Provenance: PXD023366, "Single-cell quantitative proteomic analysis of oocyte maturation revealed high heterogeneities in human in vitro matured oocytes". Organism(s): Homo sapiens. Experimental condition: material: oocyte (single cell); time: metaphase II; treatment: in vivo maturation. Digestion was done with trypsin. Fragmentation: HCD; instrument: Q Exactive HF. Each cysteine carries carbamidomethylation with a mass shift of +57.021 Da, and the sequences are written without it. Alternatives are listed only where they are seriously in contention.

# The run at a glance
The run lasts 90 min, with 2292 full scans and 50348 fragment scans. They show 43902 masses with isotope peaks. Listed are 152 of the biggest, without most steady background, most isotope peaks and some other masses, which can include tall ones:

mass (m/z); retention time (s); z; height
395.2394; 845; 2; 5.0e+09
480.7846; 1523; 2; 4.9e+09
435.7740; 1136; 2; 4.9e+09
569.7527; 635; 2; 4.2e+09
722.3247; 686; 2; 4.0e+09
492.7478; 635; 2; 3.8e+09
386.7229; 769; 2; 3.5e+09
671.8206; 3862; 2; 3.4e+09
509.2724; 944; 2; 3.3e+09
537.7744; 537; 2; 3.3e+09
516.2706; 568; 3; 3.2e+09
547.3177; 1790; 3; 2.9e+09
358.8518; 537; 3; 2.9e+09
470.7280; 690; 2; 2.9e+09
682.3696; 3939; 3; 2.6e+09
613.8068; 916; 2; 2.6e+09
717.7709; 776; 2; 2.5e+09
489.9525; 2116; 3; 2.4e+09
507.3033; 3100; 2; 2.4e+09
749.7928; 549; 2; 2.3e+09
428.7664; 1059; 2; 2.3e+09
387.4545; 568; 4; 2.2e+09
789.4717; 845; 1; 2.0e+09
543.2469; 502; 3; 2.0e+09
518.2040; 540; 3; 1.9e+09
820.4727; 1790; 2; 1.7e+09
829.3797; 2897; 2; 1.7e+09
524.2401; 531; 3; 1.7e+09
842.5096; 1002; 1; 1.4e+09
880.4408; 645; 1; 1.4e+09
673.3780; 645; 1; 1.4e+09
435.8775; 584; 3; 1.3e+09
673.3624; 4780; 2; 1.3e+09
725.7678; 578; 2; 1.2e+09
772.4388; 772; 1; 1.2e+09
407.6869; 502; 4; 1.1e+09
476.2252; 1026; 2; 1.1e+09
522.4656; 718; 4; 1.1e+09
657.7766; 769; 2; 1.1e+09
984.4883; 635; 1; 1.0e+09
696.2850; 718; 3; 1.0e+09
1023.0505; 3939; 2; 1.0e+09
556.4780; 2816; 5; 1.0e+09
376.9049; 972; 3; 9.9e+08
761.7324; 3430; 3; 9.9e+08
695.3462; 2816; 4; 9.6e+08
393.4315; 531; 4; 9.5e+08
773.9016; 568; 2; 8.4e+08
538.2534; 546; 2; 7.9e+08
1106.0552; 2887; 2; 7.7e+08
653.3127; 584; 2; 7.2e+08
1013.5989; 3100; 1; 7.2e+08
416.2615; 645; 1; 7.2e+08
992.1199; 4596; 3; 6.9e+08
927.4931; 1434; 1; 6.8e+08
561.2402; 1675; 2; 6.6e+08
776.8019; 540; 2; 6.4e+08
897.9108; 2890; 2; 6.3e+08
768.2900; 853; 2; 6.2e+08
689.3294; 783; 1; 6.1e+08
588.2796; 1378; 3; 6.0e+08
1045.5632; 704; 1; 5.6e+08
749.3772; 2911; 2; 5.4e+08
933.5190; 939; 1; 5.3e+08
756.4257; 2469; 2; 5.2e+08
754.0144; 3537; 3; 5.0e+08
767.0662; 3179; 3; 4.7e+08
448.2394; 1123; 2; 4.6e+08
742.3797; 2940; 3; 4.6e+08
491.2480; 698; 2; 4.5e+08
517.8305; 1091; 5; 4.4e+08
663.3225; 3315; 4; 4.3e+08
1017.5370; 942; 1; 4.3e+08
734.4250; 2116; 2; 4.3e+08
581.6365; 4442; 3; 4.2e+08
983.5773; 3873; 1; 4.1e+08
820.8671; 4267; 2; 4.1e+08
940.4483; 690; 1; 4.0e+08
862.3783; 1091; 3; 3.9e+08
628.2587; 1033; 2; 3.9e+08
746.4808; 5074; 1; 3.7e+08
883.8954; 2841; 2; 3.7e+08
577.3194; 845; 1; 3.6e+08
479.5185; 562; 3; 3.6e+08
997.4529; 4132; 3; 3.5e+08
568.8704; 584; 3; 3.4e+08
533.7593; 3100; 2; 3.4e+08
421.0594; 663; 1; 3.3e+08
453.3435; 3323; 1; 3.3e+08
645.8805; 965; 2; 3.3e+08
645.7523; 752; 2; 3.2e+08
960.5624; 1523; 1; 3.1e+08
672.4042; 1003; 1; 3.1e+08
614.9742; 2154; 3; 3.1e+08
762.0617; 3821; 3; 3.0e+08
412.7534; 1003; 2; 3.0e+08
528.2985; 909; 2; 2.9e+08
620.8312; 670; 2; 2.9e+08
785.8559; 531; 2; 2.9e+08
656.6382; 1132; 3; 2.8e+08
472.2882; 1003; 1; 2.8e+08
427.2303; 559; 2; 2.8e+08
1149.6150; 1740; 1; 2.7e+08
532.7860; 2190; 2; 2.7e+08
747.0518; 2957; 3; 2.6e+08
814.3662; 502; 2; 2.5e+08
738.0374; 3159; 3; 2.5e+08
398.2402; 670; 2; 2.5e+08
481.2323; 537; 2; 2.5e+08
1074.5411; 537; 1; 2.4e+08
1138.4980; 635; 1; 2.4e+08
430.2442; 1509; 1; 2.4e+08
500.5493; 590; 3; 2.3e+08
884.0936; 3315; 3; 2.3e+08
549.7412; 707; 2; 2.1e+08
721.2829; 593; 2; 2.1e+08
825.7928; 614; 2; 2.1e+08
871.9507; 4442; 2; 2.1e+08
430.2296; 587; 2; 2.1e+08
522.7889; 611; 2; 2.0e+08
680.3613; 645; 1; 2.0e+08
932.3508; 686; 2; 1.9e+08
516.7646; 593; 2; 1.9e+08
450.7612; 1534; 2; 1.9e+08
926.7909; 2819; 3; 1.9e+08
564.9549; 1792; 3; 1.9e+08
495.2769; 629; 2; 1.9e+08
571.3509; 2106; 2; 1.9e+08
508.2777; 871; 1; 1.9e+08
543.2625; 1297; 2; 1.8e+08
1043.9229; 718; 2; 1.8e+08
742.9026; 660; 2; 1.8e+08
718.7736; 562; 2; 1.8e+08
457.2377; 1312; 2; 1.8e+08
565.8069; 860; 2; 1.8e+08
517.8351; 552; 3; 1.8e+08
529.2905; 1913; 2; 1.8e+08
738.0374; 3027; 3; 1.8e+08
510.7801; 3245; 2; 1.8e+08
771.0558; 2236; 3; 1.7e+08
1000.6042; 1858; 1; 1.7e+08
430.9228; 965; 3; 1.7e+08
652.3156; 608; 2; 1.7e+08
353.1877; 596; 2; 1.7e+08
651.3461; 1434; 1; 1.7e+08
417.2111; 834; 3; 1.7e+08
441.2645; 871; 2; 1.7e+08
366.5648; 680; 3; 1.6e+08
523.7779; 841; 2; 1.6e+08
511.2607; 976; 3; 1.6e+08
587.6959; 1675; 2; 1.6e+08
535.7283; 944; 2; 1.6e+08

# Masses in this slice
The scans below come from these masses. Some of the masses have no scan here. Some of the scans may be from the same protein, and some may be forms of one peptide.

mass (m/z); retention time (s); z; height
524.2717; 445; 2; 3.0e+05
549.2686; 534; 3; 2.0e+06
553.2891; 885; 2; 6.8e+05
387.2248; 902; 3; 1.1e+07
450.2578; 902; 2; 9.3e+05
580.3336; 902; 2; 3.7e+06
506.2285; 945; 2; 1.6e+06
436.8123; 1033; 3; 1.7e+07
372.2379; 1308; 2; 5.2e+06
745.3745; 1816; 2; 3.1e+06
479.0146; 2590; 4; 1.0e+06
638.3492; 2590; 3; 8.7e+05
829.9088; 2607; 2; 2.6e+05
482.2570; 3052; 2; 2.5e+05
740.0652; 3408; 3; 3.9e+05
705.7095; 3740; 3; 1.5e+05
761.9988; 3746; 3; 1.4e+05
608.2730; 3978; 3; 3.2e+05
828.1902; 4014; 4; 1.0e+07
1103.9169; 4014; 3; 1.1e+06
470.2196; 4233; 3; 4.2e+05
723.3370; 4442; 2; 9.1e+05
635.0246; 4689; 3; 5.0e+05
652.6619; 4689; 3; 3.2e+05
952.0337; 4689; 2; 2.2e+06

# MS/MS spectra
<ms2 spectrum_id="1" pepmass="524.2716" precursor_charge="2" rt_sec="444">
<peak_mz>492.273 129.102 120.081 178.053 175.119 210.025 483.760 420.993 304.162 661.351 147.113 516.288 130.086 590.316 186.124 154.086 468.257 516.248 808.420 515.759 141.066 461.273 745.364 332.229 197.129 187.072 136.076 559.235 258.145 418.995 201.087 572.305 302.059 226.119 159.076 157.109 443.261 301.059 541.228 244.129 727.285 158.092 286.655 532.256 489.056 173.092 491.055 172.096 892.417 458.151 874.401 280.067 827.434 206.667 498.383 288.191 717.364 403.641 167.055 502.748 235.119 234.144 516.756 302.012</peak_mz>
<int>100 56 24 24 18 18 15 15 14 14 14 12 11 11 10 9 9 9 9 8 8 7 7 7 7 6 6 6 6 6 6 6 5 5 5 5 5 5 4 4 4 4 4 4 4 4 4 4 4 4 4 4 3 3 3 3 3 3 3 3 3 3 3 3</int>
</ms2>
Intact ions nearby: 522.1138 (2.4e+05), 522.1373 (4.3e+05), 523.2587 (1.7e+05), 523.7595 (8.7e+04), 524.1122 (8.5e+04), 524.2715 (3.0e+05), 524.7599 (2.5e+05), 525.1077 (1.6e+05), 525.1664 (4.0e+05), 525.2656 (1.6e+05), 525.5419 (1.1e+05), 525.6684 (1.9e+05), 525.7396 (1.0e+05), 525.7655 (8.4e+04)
Candidate sequences:
* RM[Oxidation]IDVQNR (prob. 85%)
Fragment matches: prec-CH4SO(2+) at 492.27, y1 at 175.12, y4 at 516.29, b4-CH4SO at 468.26, prec-NH3(2+) at 515.76, y1-H2O at 157.11, y1-NH3 at 158.09, b4 at 532.26, y7-NH3 at 874.40, y7-CH4SO at 827.43

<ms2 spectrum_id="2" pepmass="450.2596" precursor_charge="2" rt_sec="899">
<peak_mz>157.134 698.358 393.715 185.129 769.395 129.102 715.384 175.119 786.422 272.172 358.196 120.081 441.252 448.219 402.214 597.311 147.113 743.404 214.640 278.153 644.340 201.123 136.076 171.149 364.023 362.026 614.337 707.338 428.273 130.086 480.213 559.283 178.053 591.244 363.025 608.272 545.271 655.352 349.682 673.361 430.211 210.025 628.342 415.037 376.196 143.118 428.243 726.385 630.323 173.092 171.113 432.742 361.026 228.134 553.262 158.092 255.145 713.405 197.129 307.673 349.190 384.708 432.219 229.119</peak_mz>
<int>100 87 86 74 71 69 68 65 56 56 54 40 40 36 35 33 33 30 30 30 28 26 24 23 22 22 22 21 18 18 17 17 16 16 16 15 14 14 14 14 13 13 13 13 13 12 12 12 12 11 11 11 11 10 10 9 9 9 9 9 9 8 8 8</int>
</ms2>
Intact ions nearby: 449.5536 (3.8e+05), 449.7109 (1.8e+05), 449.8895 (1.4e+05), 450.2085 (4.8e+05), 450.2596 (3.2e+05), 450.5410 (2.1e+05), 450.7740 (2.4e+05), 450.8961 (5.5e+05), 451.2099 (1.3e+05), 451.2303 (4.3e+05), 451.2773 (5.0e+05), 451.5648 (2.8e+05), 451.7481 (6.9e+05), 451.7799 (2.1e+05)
Candidate sequences:
* IATGERPR (prob. 99%)
Fragment matches: a2 at 157.13, y6-NH3 at 698.36, y7(2+) at 393.72, b2 at 185.13, y7-NH3 at 769.40, y6 at 715.38, y1 at 175.12, y7 at 786.42, y2 at 272.17, y6(2+) at 358.20, prec-H2O(2+) at 441.25, y5-NH3 at 597.31, y5 at 614.34, y3 at 428.27, y6-NH3(2+) at 349.68, b6 at 628.34, internal-AT at 173.09, y1-NH3 at 158.09, y2-NH3 at 255.15, y5(2+) at 307.67, y6-H2O(2+) at 349.19, y7-H2O(2+) at 384.71

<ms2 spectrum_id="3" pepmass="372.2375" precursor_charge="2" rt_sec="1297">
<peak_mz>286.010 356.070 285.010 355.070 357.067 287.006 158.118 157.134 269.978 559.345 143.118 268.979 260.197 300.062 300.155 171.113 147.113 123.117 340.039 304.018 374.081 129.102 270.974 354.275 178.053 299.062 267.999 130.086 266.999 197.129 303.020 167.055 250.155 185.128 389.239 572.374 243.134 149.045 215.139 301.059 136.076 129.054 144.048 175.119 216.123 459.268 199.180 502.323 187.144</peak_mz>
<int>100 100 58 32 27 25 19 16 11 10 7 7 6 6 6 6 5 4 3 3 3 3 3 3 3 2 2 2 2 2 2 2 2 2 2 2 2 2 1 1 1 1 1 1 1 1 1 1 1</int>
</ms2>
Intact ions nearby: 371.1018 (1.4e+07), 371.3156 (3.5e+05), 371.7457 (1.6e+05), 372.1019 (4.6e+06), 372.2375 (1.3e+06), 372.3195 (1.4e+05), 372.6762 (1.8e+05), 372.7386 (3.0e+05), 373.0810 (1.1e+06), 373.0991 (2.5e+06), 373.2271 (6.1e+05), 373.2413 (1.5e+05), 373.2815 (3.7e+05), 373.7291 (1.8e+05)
Candidate sequences:
* AIGLEIK (prob. 90%)
Fragment matches: a2 at 157.13, y5 at 559.35, y2 at 260.20, y1 at 147.11, y1-H2O at 129.10, y1-NH3 at 130.09, b2 at 185.13, y3 at 389.24, y4 at 502.32

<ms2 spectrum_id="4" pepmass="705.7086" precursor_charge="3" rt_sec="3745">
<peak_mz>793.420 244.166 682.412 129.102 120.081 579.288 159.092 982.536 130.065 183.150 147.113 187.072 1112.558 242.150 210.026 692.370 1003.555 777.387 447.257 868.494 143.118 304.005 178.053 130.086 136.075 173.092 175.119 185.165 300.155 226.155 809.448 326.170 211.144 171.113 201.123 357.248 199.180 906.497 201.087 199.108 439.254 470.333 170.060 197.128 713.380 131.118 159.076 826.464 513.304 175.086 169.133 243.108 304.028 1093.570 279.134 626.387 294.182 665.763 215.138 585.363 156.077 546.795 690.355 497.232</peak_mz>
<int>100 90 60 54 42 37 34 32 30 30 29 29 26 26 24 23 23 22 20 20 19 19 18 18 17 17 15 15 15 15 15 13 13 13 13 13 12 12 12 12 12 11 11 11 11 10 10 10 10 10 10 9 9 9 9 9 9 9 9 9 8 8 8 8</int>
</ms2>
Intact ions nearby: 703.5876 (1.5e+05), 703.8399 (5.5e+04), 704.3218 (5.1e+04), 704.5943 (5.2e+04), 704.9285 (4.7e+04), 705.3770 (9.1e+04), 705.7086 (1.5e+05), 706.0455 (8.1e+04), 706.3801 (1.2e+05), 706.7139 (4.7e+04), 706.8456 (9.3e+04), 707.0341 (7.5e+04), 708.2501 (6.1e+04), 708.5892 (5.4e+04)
Candidate sequences: unidentified

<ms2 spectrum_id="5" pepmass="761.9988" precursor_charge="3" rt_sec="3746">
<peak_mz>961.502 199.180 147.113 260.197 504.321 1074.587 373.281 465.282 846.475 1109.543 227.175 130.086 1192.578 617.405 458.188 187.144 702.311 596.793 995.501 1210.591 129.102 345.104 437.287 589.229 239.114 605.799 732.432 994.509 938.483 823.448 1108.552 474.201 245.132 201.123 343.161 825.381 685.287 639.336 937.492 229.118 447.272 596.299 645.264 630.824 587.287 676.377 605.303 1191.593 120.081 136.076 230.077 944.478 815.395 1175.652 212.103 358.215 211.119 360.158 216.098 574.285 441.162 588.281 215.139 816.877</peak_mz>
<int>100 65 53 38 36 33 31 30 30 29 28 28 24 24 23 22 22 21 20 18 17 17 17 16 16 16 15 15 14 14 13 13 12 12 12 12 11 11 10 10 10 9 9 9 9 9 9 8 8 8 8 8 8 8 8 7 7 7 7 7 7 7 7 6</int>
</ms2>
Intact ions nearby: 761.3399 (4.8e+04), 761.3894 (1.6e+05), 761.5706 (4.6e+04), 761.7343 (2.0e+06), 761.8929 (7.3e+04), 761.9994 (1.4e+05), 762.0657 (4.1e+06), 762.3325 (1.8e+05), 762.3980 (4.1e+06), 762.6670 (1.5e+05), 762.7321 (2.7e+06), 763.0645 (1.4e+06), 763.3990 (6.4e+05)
Candidate sequences: no confident match

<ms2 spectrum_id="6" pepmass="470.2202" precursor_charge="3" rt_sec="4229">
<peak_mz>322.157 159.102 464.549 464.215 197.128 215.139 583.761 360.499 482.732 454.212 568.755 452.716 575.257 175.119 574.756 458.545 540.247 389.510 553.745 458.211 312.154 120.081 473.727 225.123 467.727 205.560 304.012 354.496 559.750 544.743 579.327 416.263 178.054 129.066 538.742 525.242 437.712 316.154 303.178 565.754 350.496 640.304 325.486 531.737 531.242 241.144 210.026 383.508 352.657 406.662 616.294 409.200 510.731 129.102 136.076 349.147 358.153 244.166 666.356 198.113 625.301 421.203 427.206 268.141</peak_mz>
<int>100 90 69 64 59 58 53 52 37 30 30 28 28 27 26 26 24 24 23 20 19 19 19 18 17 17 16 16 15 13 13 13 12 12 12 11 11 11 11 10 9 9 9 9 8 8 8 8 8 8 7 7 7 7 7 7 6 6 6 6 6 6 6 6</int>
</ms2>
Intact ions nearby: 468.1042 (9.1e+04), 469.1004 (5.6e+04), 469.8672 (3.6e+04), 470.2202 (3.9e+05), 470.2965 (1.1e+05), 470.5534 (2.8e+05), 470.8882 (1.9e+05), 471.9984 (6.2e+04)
Candidate sequences: unknown

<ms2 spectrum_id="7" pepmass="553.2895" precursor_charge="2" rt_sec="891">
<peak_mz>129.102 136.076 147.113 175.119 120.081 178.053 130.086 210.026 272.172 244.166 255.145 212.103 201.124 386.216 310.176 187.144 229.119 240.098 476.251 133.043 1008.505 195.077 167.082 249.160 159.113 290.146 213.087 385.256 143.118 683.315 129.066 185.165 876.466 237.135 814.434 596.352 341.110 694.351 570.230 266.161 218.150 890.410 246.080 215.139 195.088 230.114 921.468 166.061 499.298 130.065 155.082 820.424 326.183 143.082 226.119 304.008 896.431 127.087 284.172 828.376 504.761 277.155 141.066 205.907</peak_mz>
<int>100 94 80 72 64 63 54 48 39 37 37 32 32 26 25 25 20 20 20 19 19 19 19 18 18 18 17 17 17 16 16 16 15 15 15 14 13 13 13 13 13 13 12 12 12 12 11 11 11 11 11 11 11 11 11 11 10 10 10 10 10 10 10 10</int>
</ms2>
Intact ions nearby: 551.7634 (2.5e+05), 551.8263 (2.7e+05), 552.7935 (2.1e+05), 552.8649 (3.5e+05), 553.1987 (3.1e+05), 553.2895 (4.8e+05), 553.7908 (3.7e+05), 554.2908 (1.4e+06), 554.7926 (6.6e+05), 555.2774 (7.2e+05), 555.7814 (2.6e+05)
Candidate sequences:
* PGHYDILYK (prob. 99%)
Fragment matches: y1-H2O at 129.10, imm(Y) at 136.08, y1 at 147.11, y1-NH3 at 130.09, y2 at 310.18, y7(2+) at 476.25, b6 at 683.32, y6 at 814.43, b5 at 570.23, b2 at 155.08, a2 at 127.09, y8(2+) at 504.76

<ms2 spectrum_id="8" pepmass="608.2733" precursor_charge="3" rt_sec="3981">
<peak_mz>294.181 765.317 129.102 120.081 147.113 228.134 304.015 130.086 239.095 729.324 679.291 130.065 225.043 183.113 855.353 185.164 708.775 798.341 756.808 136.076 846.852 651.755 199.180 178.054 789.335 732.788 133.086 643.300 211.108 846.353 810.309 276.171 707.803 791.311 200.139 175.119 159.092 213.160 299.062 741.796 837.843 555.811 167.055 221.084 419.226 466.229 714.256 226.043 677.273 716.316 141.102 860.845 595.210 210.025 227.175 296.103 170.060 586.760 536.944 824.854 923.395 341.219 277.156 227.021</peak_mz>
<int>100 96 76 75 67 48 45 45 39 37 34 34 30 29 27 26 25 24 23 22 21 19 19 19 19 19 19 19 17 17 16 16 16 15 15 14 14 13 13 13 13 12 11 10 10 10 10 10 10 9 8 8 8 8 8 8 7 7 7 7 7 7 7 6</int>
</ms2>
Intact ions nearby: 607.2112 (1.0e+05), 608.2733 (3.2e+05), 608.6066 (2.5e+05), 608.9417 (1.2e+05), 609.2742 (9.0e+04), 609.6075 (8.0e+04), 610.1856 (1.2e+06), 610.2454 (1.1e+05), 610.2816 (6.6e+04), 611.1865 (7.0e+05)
Candidate sequences:
* LNLEAINYMAADGDFK plus a calcium ion in place of two protons (+37.947 Da), site not determined (prob. 40%)
Fragment matches: y2 at 294.18, y1-H2O at 129.10, imm(F) at 120.08, y1 at 147.11, b2 at 228.13, y1-NH3 at 130.09, y15(2+) at 855.35, y14(2+) at 798.34, imm(Y) at 136.08, y15-NH3(2+) at 846.85, y14-H2O(2+) at 789.34, y13-H2O(2+) at 732.79, b2-NH3 at 211.11, y15-H2O(2+) at 846.35, y2-H2O at 276.17, a2 at 200.14, y13(2+) at 741.80, y4 at 466.23, y12(2+) at 677.27, b3 at 341.22, y2-NH3 at 277.16

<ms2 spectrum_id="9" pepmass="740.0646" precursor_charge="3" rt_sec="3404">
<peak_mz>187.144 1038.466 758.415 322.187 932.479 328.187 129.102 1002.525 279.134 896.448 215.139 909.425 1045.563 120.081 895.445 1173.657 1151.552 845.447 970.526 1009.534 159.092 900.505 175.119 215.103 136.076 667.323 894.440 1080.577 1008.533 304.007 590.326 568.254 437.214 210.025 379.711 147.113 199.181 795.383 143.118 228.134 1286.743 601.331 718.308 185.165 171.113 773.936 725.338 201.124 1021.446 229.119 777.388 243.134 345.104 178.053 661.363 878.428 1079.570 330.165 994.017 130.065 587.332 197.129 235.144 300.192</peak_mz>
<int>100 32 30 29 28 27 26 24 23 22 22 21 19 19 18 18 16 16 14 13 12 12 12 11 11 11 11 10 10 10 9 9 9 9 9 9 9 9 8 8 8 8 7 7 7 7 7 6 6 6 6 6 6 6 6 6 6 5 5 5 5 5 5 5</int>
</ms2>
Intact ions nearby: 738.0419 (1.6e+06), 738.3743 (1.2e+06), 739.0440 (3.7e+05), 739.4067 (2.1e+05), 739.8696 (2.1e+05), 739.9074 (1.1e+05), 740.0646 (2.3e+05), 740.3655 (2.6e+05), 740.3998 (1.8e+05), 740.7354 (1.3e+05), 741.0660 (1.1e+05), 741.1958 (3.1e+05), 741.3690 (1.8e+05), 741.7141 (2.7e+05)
Candidate sequences:
* TLDNDIM[Oxidation]LIKLSSPATLNSR (prob. 99%)
Fragment matches: a2 at 187.14, y7 at 758.42, y9 at 932.48, y18(2+) at 1002.53, b2 at 215.14, y10 at 1045.56, y11 at 1173.66, y8 at 845.45, y18-CH4SO(2+) at 970.53, y1 at 175.12, y5 at 590.33, y7(2+) at 379.71, y12 at 1286.74, y14(2+) at 773.94, internal-DND at 345.10, y6 at 661.36, b3 at 330.17, y18-NH3(2+) at 994.02, y11(2+) at 587.33, b2-H2O at 197.13

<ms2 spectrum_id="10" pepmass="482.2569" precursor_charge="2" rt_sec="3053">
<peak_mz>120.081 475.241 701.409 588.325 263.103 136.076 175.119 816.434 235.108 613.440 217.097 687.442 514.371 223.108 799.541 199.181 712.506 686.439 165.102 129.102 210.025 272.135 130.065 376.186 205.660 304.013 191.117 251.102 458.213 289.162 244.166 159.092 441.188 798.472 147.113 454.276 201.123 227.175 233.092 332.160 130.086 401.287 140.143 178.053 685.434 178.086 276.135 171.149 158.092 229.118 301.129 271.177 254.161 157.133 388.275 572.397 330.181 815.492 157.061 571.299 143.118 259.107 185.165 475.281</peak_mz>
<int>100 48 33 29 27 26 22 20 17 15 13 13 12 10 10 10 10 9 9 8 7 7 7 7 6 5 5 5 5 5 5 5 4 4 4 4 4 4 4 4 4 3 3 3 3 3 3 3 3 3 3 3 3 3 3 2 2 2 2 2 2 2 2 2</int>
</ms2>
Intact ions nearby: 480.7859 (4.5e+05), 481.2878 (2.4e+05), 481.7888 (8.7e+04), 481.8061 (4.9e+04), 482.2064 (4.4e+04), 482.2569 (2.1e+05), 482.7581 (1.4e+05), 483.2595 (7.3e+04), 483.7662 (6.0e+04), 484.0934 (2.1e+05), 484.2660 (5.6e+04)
Candidate sequences:
* FDLIWNR (prob. 99%)
Fragment matches: imm(F) at 120.08, y3 at 475.24, y5 at 701.41, y4 at 588.33, b2 at 263.10, y1 at 175.12, y6 at 816.43, a2 at 235.11, internal-LI-CO at 199.18, y2-NH3 at 272.14, b3 at 376.19, y3-NH3 at 458.21, y2 at 289.16, imm(W) at 159.09, internal-DL-CO at 201.12, internal-LI at 227.18, y1-NH3 at 158.09, internal-DL at 229.12, internal-WN at 301.13, y4-NH3 at 571.30

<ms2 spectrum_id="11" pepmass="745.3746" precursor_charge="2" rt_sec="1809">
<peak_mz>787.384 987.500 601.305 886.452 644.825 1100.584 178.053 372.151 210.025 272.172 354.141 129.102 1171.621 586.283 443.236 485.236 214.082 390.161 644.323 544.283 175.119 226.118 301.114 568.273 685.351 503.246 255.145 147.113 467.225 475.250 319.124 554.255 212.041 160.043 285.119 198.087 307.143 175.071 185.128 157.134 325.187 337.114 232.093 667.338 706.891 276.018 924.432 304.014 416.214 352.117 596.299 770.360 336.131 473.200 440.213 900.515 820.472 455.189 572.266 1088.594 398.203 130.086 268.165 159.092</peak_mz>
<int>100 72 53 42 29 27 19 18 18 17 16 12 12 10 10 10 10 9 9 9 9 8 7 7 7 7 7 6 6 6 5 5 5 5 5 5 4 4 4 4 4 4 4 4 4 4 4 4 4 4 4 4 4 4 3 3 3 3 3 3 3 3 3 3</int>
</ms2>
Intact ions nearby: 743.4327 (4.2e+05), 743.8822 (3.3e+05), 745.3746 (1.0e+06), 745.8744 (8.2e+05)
Candidate sequences:
* SSGSALTVWGTGNPR (prob. 99%)
Fragment matches: y7 at 787.38, y9 at 987.50, y6 at 601.31, y8 at 886.45, y10 at 1100.58, b5-H2O at 372.15, y2 at 272.17, y11 at 1171.62, b7-H2O at 586.28, y4 at 443.24, b6-H2O at 485.24, b3-H2O at 214.08, b5 at 390.16, y5 at 544.28, y1 at 175.12, b4-H2O at 301.11, b8-H2O at 685.35, b6 at 503.25, y2-NH3 at 255.15, a6 at 475.25, b4 at 319.12, b2 at 175.07, internal-AL at 185.13, internal-AL-CO at 157.13, b3 at 232.09, y7-NH3 at 770.36, imm(W) at 159.09

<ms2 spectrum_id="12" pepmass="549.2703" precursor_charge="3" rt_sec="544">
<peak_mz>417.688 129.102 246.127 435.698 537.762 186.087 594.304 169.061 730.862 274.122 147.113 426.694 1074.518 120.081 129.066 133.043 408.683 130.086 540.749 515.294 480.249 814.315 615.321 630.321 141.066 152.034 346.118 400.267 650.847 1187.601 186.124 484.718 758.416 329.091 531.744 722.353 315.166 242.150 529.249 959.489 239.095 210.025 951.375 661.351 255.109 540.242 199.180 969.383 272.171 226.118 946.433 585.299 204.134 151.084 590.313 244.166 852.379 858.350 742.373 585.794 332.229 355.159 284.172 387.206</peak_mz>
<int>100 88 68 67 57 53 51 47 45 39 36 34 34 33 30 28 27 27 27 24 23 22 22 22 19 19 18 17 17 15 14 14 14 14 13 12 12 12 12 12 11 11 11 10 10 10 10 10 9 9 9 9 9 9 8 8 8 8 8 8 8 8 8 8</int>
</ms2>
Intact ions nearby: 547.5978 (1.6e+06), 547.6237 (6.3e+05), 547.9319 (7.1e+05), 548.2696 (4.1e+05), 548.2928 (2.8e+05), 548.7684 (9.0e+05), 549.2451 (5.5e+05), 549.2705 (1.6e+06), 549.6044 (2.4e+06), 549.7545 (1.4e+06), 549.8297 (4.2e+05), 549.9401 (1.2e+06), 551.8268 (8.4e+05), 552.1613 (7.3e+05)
Candidate sequences:
* GQCIIN[Deamidated]SNKDDRPK (prob. 99%)
Fragment matches: y1-H2O at 129.10, y9(2+) at 537.76, b2 at 186.09, y10(2+) at 594.30, b2-NH3 at 169.06, y12(2+) at 730.86, y1 at 147.11, y9 at 1074.52, imm(C(cam)) at 133.04, y1-NH3 at 130.09, y4 at 515.29, y8(2+) at 480.25, y5 at 630.32, b3 at 346.12, y3 at 400.27, y11(2+) at 650.85, y10 at 1187.60, y6 at 758.42, b3-NH3 at 329.09, y12-NH3(2+) at 722.35, y9-NH3(2+) at 529.25, y8 at 959.49, y10-H2O(2+) at 585.30, y2 at 244.17, y10-NH3(2+) at 585.79, internal-CII at 387.21

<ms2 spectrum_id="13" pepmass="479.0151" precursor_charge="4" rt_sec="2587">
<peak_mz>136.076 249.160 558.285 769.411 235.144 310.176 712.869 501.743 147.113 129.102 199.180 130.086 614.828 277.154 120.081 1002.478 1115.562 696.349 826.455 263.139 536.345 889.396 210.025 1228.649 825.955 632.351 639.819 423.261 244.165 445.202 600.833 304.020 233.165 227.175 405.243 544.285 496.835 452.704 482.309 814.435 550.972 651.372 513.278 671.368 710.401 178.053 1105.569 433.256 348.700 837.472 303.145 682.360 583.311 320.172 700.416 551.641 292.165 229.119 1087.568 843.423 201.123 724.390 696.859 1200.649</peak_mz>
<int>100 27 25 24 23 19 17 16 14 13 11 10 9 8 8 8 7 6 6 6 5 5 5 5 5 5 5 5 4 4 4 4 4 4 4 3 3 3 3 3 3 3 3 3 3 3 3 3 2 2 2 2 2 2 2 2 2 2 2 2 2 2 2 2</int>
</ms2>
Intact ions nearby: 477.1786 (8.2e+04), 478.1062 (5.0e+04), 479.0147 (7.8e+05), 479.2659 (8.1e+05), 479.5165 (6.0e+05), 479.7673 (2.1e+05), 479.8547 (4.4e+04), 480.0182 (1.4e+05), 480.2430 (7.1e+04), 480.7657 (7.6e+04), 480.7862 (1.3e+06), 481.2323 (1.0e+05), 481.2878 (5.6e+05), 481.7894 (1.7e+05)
Against scan 7, this peptide measures about 807.47 Da heavier. Recurring here: scan 7's y1, y2 and y6.
Candidate sequences:
* VYLLYRPGHYDILYK (prob. 99%)
Fragment matches: imm(Y) at 136.08, internal-YL-CO at 249.16, y12(2+) at 769.41, a2 at 235.14, y2 at 310.18, y11(2+) at 712.87, y1 at 147.11, y1-H2O at 129.10, internal-LL-CO at 199.18, y1-NH3 at 130.09, internal-YL at 277.15, y13(2+)+i at 826.46, b2 at 263.14, y4 at 536.35, y13(2+) at 825.96, y3 at 423.26, internal-LL at 227.18, y9-H2O(2+) at 544.29, y6 at 814.44, y13(3+) at 550.97, y5 at 651.37, y12(3+) at 513.28, y9 at 1105.57, internal-LYR at 433.26, internal-YR at 320.17, y2-H2O at 292.17, internal-DI at 229.12, y9-H2O at 1087.57, internal-DI-CO at 201.12

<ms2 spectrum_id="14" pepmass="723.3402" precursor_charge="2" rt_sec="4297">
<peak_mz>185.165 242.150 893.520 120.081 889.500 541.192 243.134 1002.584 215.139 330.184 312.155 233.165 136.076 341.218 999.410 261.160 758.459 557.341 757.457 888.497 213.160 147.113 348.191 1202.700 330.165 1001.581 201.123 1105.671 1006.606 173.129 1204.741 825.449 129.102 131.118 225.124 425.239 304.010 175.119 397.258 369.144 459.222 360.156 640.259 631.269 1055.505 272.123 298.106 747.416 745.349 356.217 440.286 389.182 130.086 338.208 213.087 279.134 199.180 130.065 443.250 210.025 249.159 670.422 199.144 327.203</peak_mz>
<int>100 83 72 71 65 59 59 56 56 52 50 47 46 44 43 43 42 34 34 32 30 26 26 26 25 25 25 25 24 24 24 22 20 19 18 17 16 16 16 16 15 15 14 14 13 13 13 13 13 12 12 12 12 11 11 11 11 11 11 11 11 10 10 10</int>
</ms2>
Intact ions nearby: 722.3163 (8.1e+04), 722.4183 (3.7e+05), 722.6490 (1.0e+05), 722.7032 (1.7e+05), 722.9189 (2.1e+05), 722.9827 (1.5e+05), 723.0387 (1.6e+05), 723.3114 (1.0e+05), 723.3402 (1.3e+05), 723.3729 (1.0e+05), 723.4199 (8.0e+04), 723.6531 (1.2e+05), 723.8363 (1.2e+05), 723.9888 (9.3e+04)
Candidate sequences: none found
Some peaks fit a peptide that may have been co-isolated: IESILMSLPLTAR (2+, m/z 722.42): y1 at 175.12, b2 at 243.13, b3 at 330.17, b4 at 443.25, y5 at 557.34, y6 at 670.42, y7 at 757.46, y8 at 888.50, y9 at 1001.58

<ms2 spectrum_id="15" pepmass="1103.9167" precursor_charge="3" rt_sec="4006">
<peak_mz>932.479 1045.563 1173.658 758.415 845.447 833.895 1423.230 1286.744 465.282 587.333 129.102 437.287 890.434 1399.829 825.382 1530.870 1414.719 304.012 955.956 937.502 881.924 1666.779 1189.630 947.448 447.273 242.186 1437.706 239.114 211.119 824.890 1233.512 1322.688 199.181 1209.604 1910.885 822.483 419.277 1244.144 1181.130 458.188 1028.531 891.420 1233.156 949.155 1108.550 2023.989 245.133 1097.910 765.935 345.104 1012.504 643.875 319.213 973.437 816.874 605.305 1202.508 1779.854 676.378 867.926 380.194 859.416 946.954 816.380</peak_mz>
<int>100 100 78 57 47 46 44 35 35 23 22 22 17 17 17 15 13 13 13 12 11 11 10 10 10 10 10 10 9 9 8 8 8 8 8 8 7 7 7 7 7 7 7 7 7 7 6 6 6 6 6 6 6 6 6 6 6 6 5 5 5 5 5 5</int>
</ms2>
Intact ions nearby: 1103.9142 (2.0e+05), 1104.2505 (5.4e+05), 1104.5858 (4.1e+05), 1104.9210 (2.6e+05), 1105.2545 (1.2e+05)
Compared with scan 9, this peptide measures about 1091.56 Da heavier. Shared peaks include that scan's y7, y8, y9, y10, y11, y11(2+) and y12.
Candidate sequences:
* IITHPNFNGNTLDNDIMLIKLSSPATLNSR (prob. 99%)
Fragment matches: y9 at 932.48, y10 at 1045.56, y11 at 1173.66, y7 at 758.42, y8 at 845.45, b15(2+) at 833.90, y26(2+) at 1423.23, y12 at 1286.74, b4 at 465.28, y11(2+) at 587.33, a4 at 437.29, b16(2+) at 890.43, y13 at 1399.83, b15-NH3(2+) at 825.38, y14 at 1530.87, y26-NH3(2+) at 1414.72, b17(2+) at 955.96, b16-NH3(2+) at 881.92, b15 at 1666.78, b21(2+) at 1189.63, b17-NH3(2+) at 947.45, b4-H2O at 447.27, internal-IK at 242.19, b13 at 1437.71, internal-TH at 239.11, internal-TH-CO at 211.12, b15-H2O(2+) at 824.89, b12 at 1322.69, a2 at 199.18, b11 at 1209.60, y15(2+) at 822.48, y23(2+) at 1244.14, internal-LDND at 458.19, y10-NH3 at 1028.53, b22(2+) at 1233.16, b10 at 1108.55, b18 at 2023.99, internal-IM at 245.13, prec-H2O(3+) at 1097.91, y14(2+) at 765.94, internal-DND at 345.10, b18(2+) at 1012.50, y12(2+) at 643.88, b11(2+) at 605.31, b16 at 1779.85, b6 at 676.38, b17-H2O(2+) at 946.95

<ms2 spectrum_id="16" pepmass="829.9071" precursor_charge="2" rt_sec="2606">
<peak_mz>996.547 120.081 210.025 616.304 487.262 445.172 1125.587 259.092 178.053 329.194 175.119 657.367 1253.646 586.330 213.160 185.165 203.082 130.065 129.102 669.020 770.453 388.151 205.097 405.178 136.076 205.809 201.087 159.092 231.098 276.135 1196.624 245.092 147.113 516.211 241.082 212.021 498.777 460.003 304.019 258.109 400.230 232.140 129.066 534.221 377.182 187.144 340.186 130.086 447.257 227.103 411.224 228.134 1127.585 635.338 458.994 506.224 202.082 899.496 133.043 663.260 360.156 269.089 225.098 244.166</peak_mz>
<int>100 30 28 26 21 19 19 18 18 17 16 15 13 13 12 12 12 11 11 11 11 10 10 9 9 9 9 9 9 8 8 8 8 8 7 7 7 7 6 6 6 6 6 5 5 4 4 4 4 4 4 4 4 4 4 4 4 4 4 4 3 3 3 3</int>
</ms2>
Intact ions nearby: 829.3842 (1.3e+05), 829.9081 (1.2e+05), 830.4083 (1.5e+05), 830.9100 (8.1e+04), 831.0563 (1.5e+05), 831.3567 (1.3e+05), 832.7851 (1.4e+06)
Candidate sequences:
* EEFGAEPELAVSAPGR (prob. 99%)
Fragment matches: y10 at 996.55, imm(F) at 120.08, y5 at 487.26, b4-H2O at 445.17, y11 at 1125.59, b2 at 259.09, y3 at 329.19, y1 at 175.12, y7 at 657.37, y13 at 1253.65, y6 at 586.33, y8 at 770.45, b3-H2O at 388.15, internal-FG at 205.10, internal-EFGA at 405.18, internal-AE at 201.09, a2 at 231.10, internal-FGA at 276.14, y12 at 1196.62, b5-H2O at 516.21, b2-H2O at 241.08, y10(2+) at 498.78, internal-GAE at 258.11, y4 at 400.23, y2 at 232.14, internal-GA at 129.07, b5 at 534.22, internal-PEL at 340.19, internal-EP at 227.10, internal-PELA at 411.22, a5 at 506.22, y9 at 899.50, b6 at 663.26

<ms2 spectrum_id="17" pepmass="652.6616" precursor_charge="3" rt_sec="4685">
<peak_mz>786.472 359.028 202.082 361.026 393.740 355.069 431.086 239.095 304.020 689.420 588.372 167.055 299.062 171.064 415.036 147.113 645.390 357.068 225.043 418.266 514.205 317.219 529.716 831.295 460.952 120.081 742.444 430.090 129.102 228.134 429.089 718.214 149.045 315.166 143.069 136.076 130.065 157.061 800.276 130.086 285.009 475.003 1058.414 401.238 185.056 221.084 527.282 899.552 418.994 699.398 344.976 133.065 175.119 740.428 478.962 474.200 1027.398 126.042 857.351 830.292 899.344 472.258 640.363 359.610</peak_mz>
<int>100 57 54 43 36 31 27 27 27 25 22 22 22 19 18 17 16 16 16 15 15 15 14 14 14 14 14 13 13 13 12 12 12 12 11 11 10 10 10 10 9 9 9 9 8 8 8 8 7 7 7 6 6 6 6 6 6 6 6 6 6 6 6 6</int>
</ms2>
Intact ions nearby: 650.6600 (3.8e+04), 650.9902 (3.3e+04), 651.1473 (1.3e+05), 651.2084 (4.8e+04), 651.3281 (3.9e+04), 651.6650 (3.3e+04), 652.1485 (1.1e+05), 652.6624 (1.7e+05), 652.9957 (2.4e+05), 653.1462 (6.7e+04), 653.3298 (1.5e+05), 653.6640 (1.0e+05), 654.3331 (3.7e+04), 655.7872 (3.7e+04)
Candidate sequences:
* SNLAYDIVQLPTGLTGIK plus an iron(III) ion in place of three protons (+52.911 Da), site not determined (prob. 90%)
Fragment matches: y8 at 786.47, b2 at 202.08, y8(2+) at 393.74, y7 at 689.42, y6 at 588.37, y1 at 147.11, y4 at 418.27, y3 at 317.22, y1-H2O at 129.10, b3 at 315.17, imm(Y) at 136.08, y1-NH3 at 130.09, y4-NH3 at 401.24, b2-NH3 at 185.06, internal-PTGLTG at 527.28, y9 at 899.55, b7 at 830.29

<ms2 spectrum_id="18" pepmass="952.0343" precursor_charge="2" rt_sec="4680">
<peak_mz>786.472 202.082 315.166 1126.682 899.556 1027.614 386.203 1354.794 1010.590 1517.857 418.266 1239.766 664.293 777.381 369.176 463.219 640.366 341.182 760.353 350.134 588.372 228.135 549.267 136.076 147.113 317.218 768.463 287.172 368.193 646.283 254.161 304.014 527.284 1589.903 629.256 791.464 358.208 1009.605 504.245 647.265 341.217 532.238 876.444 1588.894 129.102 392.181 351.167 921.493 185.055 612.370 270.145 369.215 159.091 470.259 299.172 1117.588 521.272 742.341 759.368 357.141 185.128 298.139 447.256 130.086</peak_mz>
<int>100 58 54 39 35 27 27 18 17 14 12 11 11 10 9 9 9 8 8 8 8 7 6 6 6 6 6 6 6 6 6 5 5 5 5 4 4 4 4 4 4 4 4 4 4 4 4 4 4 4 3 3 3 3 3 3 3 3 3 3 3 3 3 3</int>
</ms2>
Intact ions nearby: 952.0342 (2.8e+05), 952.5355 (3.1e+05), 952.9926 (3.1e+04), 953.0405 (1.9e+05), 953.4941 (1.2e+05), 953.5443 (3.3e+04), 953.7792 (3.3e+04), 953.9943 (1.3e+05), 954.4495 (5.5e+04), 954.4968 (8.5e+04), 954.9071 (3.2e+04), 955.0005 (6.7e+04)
Compared with scan 17, the neutral mass is about 52.91 Da lighter. Recurring here: scan 17's b2, b3, y1, y3, y4, y6, y8 and y9. Moved by the same mass: that scan's b7 to 777.38.
Candidate sequences:
* SNLAYDIVQLPTGLTGIK (prob. 99%)
Fragment matches: y8 at 786.47, b2 at 202.08, b3 at 315.17, y11 at 1126.68, y9 at 899.56, y10 at 1027.61, b4 at 386.20, y13 at 1354.79, y10-NH3 at 1010.59, y14 at 1517.86, y4 at 418.27, y12 at 1239.77, b6 at 664.29, b7 at 777.38, b4-NH3 at 369.18, internal-LAYD at 463.22, b7-NH3 at 760.35, internal-AYD at 350.13, y6 at 588.37, internal-NL at 228.14, b5 at 549.27, imm(Y) at 136.08, y1 at 147.11, y3 at 317.22, y8-H2O at 768.46, a3 at 287.17, b4-H2O at 368.19, b6-H2O at 646.28, internal-PTGLTG at 527.28, y15+i at 1589.90, a4 at 358.21, y10-H2O at 1009.61, b6-NH3 at 647.27, internal-IVQ at 341.22, b5-NH3 at 532.24, b8 at 876.44, y15 at 1588.89, y1-H2O at 129.10, internal-YDI at 392.18, b2-NH3 at 185.06, internal-LPTG at 369.22, internal-PTGLT at 470.26, internal-NLA at 299.17, b10 at 1117.59, a5 at 521.27, b7-H2O at 759.37, internal-LA at 185.13, b3-NH3 at 298.14, y1-NH3 at 130.09

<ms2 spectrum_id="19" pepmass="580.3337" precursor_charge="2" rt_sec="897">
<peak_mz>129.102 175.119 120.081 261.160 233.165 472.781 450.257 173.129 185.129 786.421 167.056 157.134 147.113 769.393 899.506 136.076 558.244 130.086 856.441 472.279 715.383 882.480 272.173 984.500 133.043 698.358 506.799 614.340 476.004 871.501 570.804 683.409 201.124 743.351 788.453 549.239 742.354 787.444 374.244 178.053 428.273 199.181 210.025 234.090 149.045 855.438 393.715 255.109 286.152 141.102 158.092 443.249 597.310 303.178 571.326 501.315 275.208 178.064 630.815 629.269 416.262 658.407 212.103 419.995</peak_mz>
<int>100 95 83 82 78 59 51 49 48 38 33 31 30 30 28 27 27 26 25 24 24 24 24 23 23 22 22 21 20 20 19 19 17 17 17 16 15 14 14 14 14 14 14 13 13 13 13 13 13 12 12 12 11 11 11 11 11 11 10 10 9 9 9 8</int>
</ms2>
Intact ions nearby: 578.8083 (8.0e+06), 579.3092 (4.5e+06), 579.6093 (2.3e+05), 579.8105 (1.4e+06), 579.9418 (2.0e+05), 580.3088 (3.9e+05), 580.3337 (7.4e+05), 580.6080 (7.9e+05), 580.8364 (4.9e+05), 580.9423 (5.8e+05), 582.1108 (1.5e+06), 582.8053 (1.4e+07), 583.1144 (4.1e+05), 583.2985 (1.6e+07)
Against scan 2, the neutral mass is about 260.15 Da heavier. The two peak together, so the shorter may have broken off the longer in the ion source. Shared peaks include scan 2's y1, y2, y3, y5, y6, y7 and y7(2+).
Candidate sequences:
* FLIATGERPR (prob. 99%)
Fragment matches: y1 at 175.12, imm(F) at 120.08, b2 at 261.16, a2 at 233.17, y8(2+) at 450.26, internal-IA at 185.13, y7 at 786.42, internal-IA-CO at 157.13, y7-NH3 at 769.39, y8 at 899.51, y6 at 715.38, y8-NH3 at 882.48, y2 at 272.17, y6-NH3 at 698.36, y9(2+) at 506.80, y5 at 614.34, b3 at 374.24, y3 at 428.27, y7(2+) at 393.72, internal-ER at 286.15, y1-NH3 at 158.09, y5-NH3 at 597.31, prec-H2O(2+) at 571.33

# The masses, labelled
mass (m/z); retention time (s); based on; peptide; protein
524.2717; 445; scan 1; RM[Oxidation]IDVQNR; GFUS
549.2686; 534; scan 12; GQCIIN[Deamidated]SNKDDRPK; AFM
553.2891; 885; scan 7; PGHYDILYK; OTUB1
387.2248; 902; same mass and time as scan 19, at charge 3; FLIATGERPR; TXNRD1
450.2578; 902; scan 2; IATGERPR; TXNRD1 (or a close relative)
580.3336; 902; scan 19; FLIATGERPR; TXNRD1
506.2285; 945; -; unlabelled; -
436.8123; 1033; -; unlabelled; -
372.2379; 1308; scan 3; AIGLEIK; DNMT1
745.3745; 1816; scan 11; SSGSALTVWGTGNPR; GFUS
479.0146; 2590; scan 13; VYLLYRPGHYDILYK; OTUB1
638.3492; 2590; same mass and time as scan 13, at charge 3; VYLLYRPGHYDILYK; OTUB1
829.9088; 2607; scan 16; EEFGAEPELAVSAPGR; GALK1
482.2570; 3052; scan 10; FDLIWNR; ATPAF1
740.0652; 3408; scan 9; TLDNDIM[Oxidation]LIKLSSPATLNSR; Trypsin (P00761) of Sus scrofa, a contaminant
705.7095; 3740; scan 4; unlabelled; -
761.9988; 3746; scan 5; unlabelled; -
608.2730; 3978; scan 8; LNLEAINYMAADGDFK with a calcium ion in place of two protons (+37.947 Da); the site is not settled (only a guess); LGALS1, if the peptide is right
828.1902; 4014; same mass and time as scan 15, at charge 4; IITHPNFNGNTLDNDIMLIKLSSPATLNSR; Trypsin (P00761) of Sus scrofa, a contaminant
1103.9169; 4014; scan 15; IITHPNFNGNTLDNDIMLIKLSSPATLNSR; Trypsin (P00761) of Sus scrofa, a contaminant
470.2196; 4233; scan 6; unlabelled; -
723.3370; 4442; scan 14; unlabelled; -
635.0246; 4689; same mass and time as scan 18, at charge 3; SNLAYDIVQLPTGLTGIK; HSPA4
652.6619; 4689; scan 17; SNLAYDIVQLPTGLTGIK with an iron(III) ion in place of three protons (+52.911 Da); the site is not settled; HSPA4
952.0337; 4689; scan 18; SNLAYDIVQLPTGLTGIK; HSPA4

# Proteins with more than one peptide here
- Scans 1 and 11: 2 peptides of GDP-L-fucose synthase (GFUS, Q13630). These scans cover residues 148-155 and 200-214 of its 321 residues.
- Scans 2 and 19: 2 peptides of Thioredoxin reductase 1, cytoplasmic (TXNRD1, Q16881). These scans cover residues 307-316 of its 649 residues. 1 of the peptides could also come from a close relative.
- Scans 7 and 13: 2 peptides of Ubiquitin thioesterase OTUB1 (OTUB1, Q96FW1). These scans cover residues 257-271 of its 271 residues.
- Scans 9 and 15: 2 peptides of Trypsin (P00761, Sus scrofa), a common contaminant. These scans cover residues 78-107 of its 231 residues.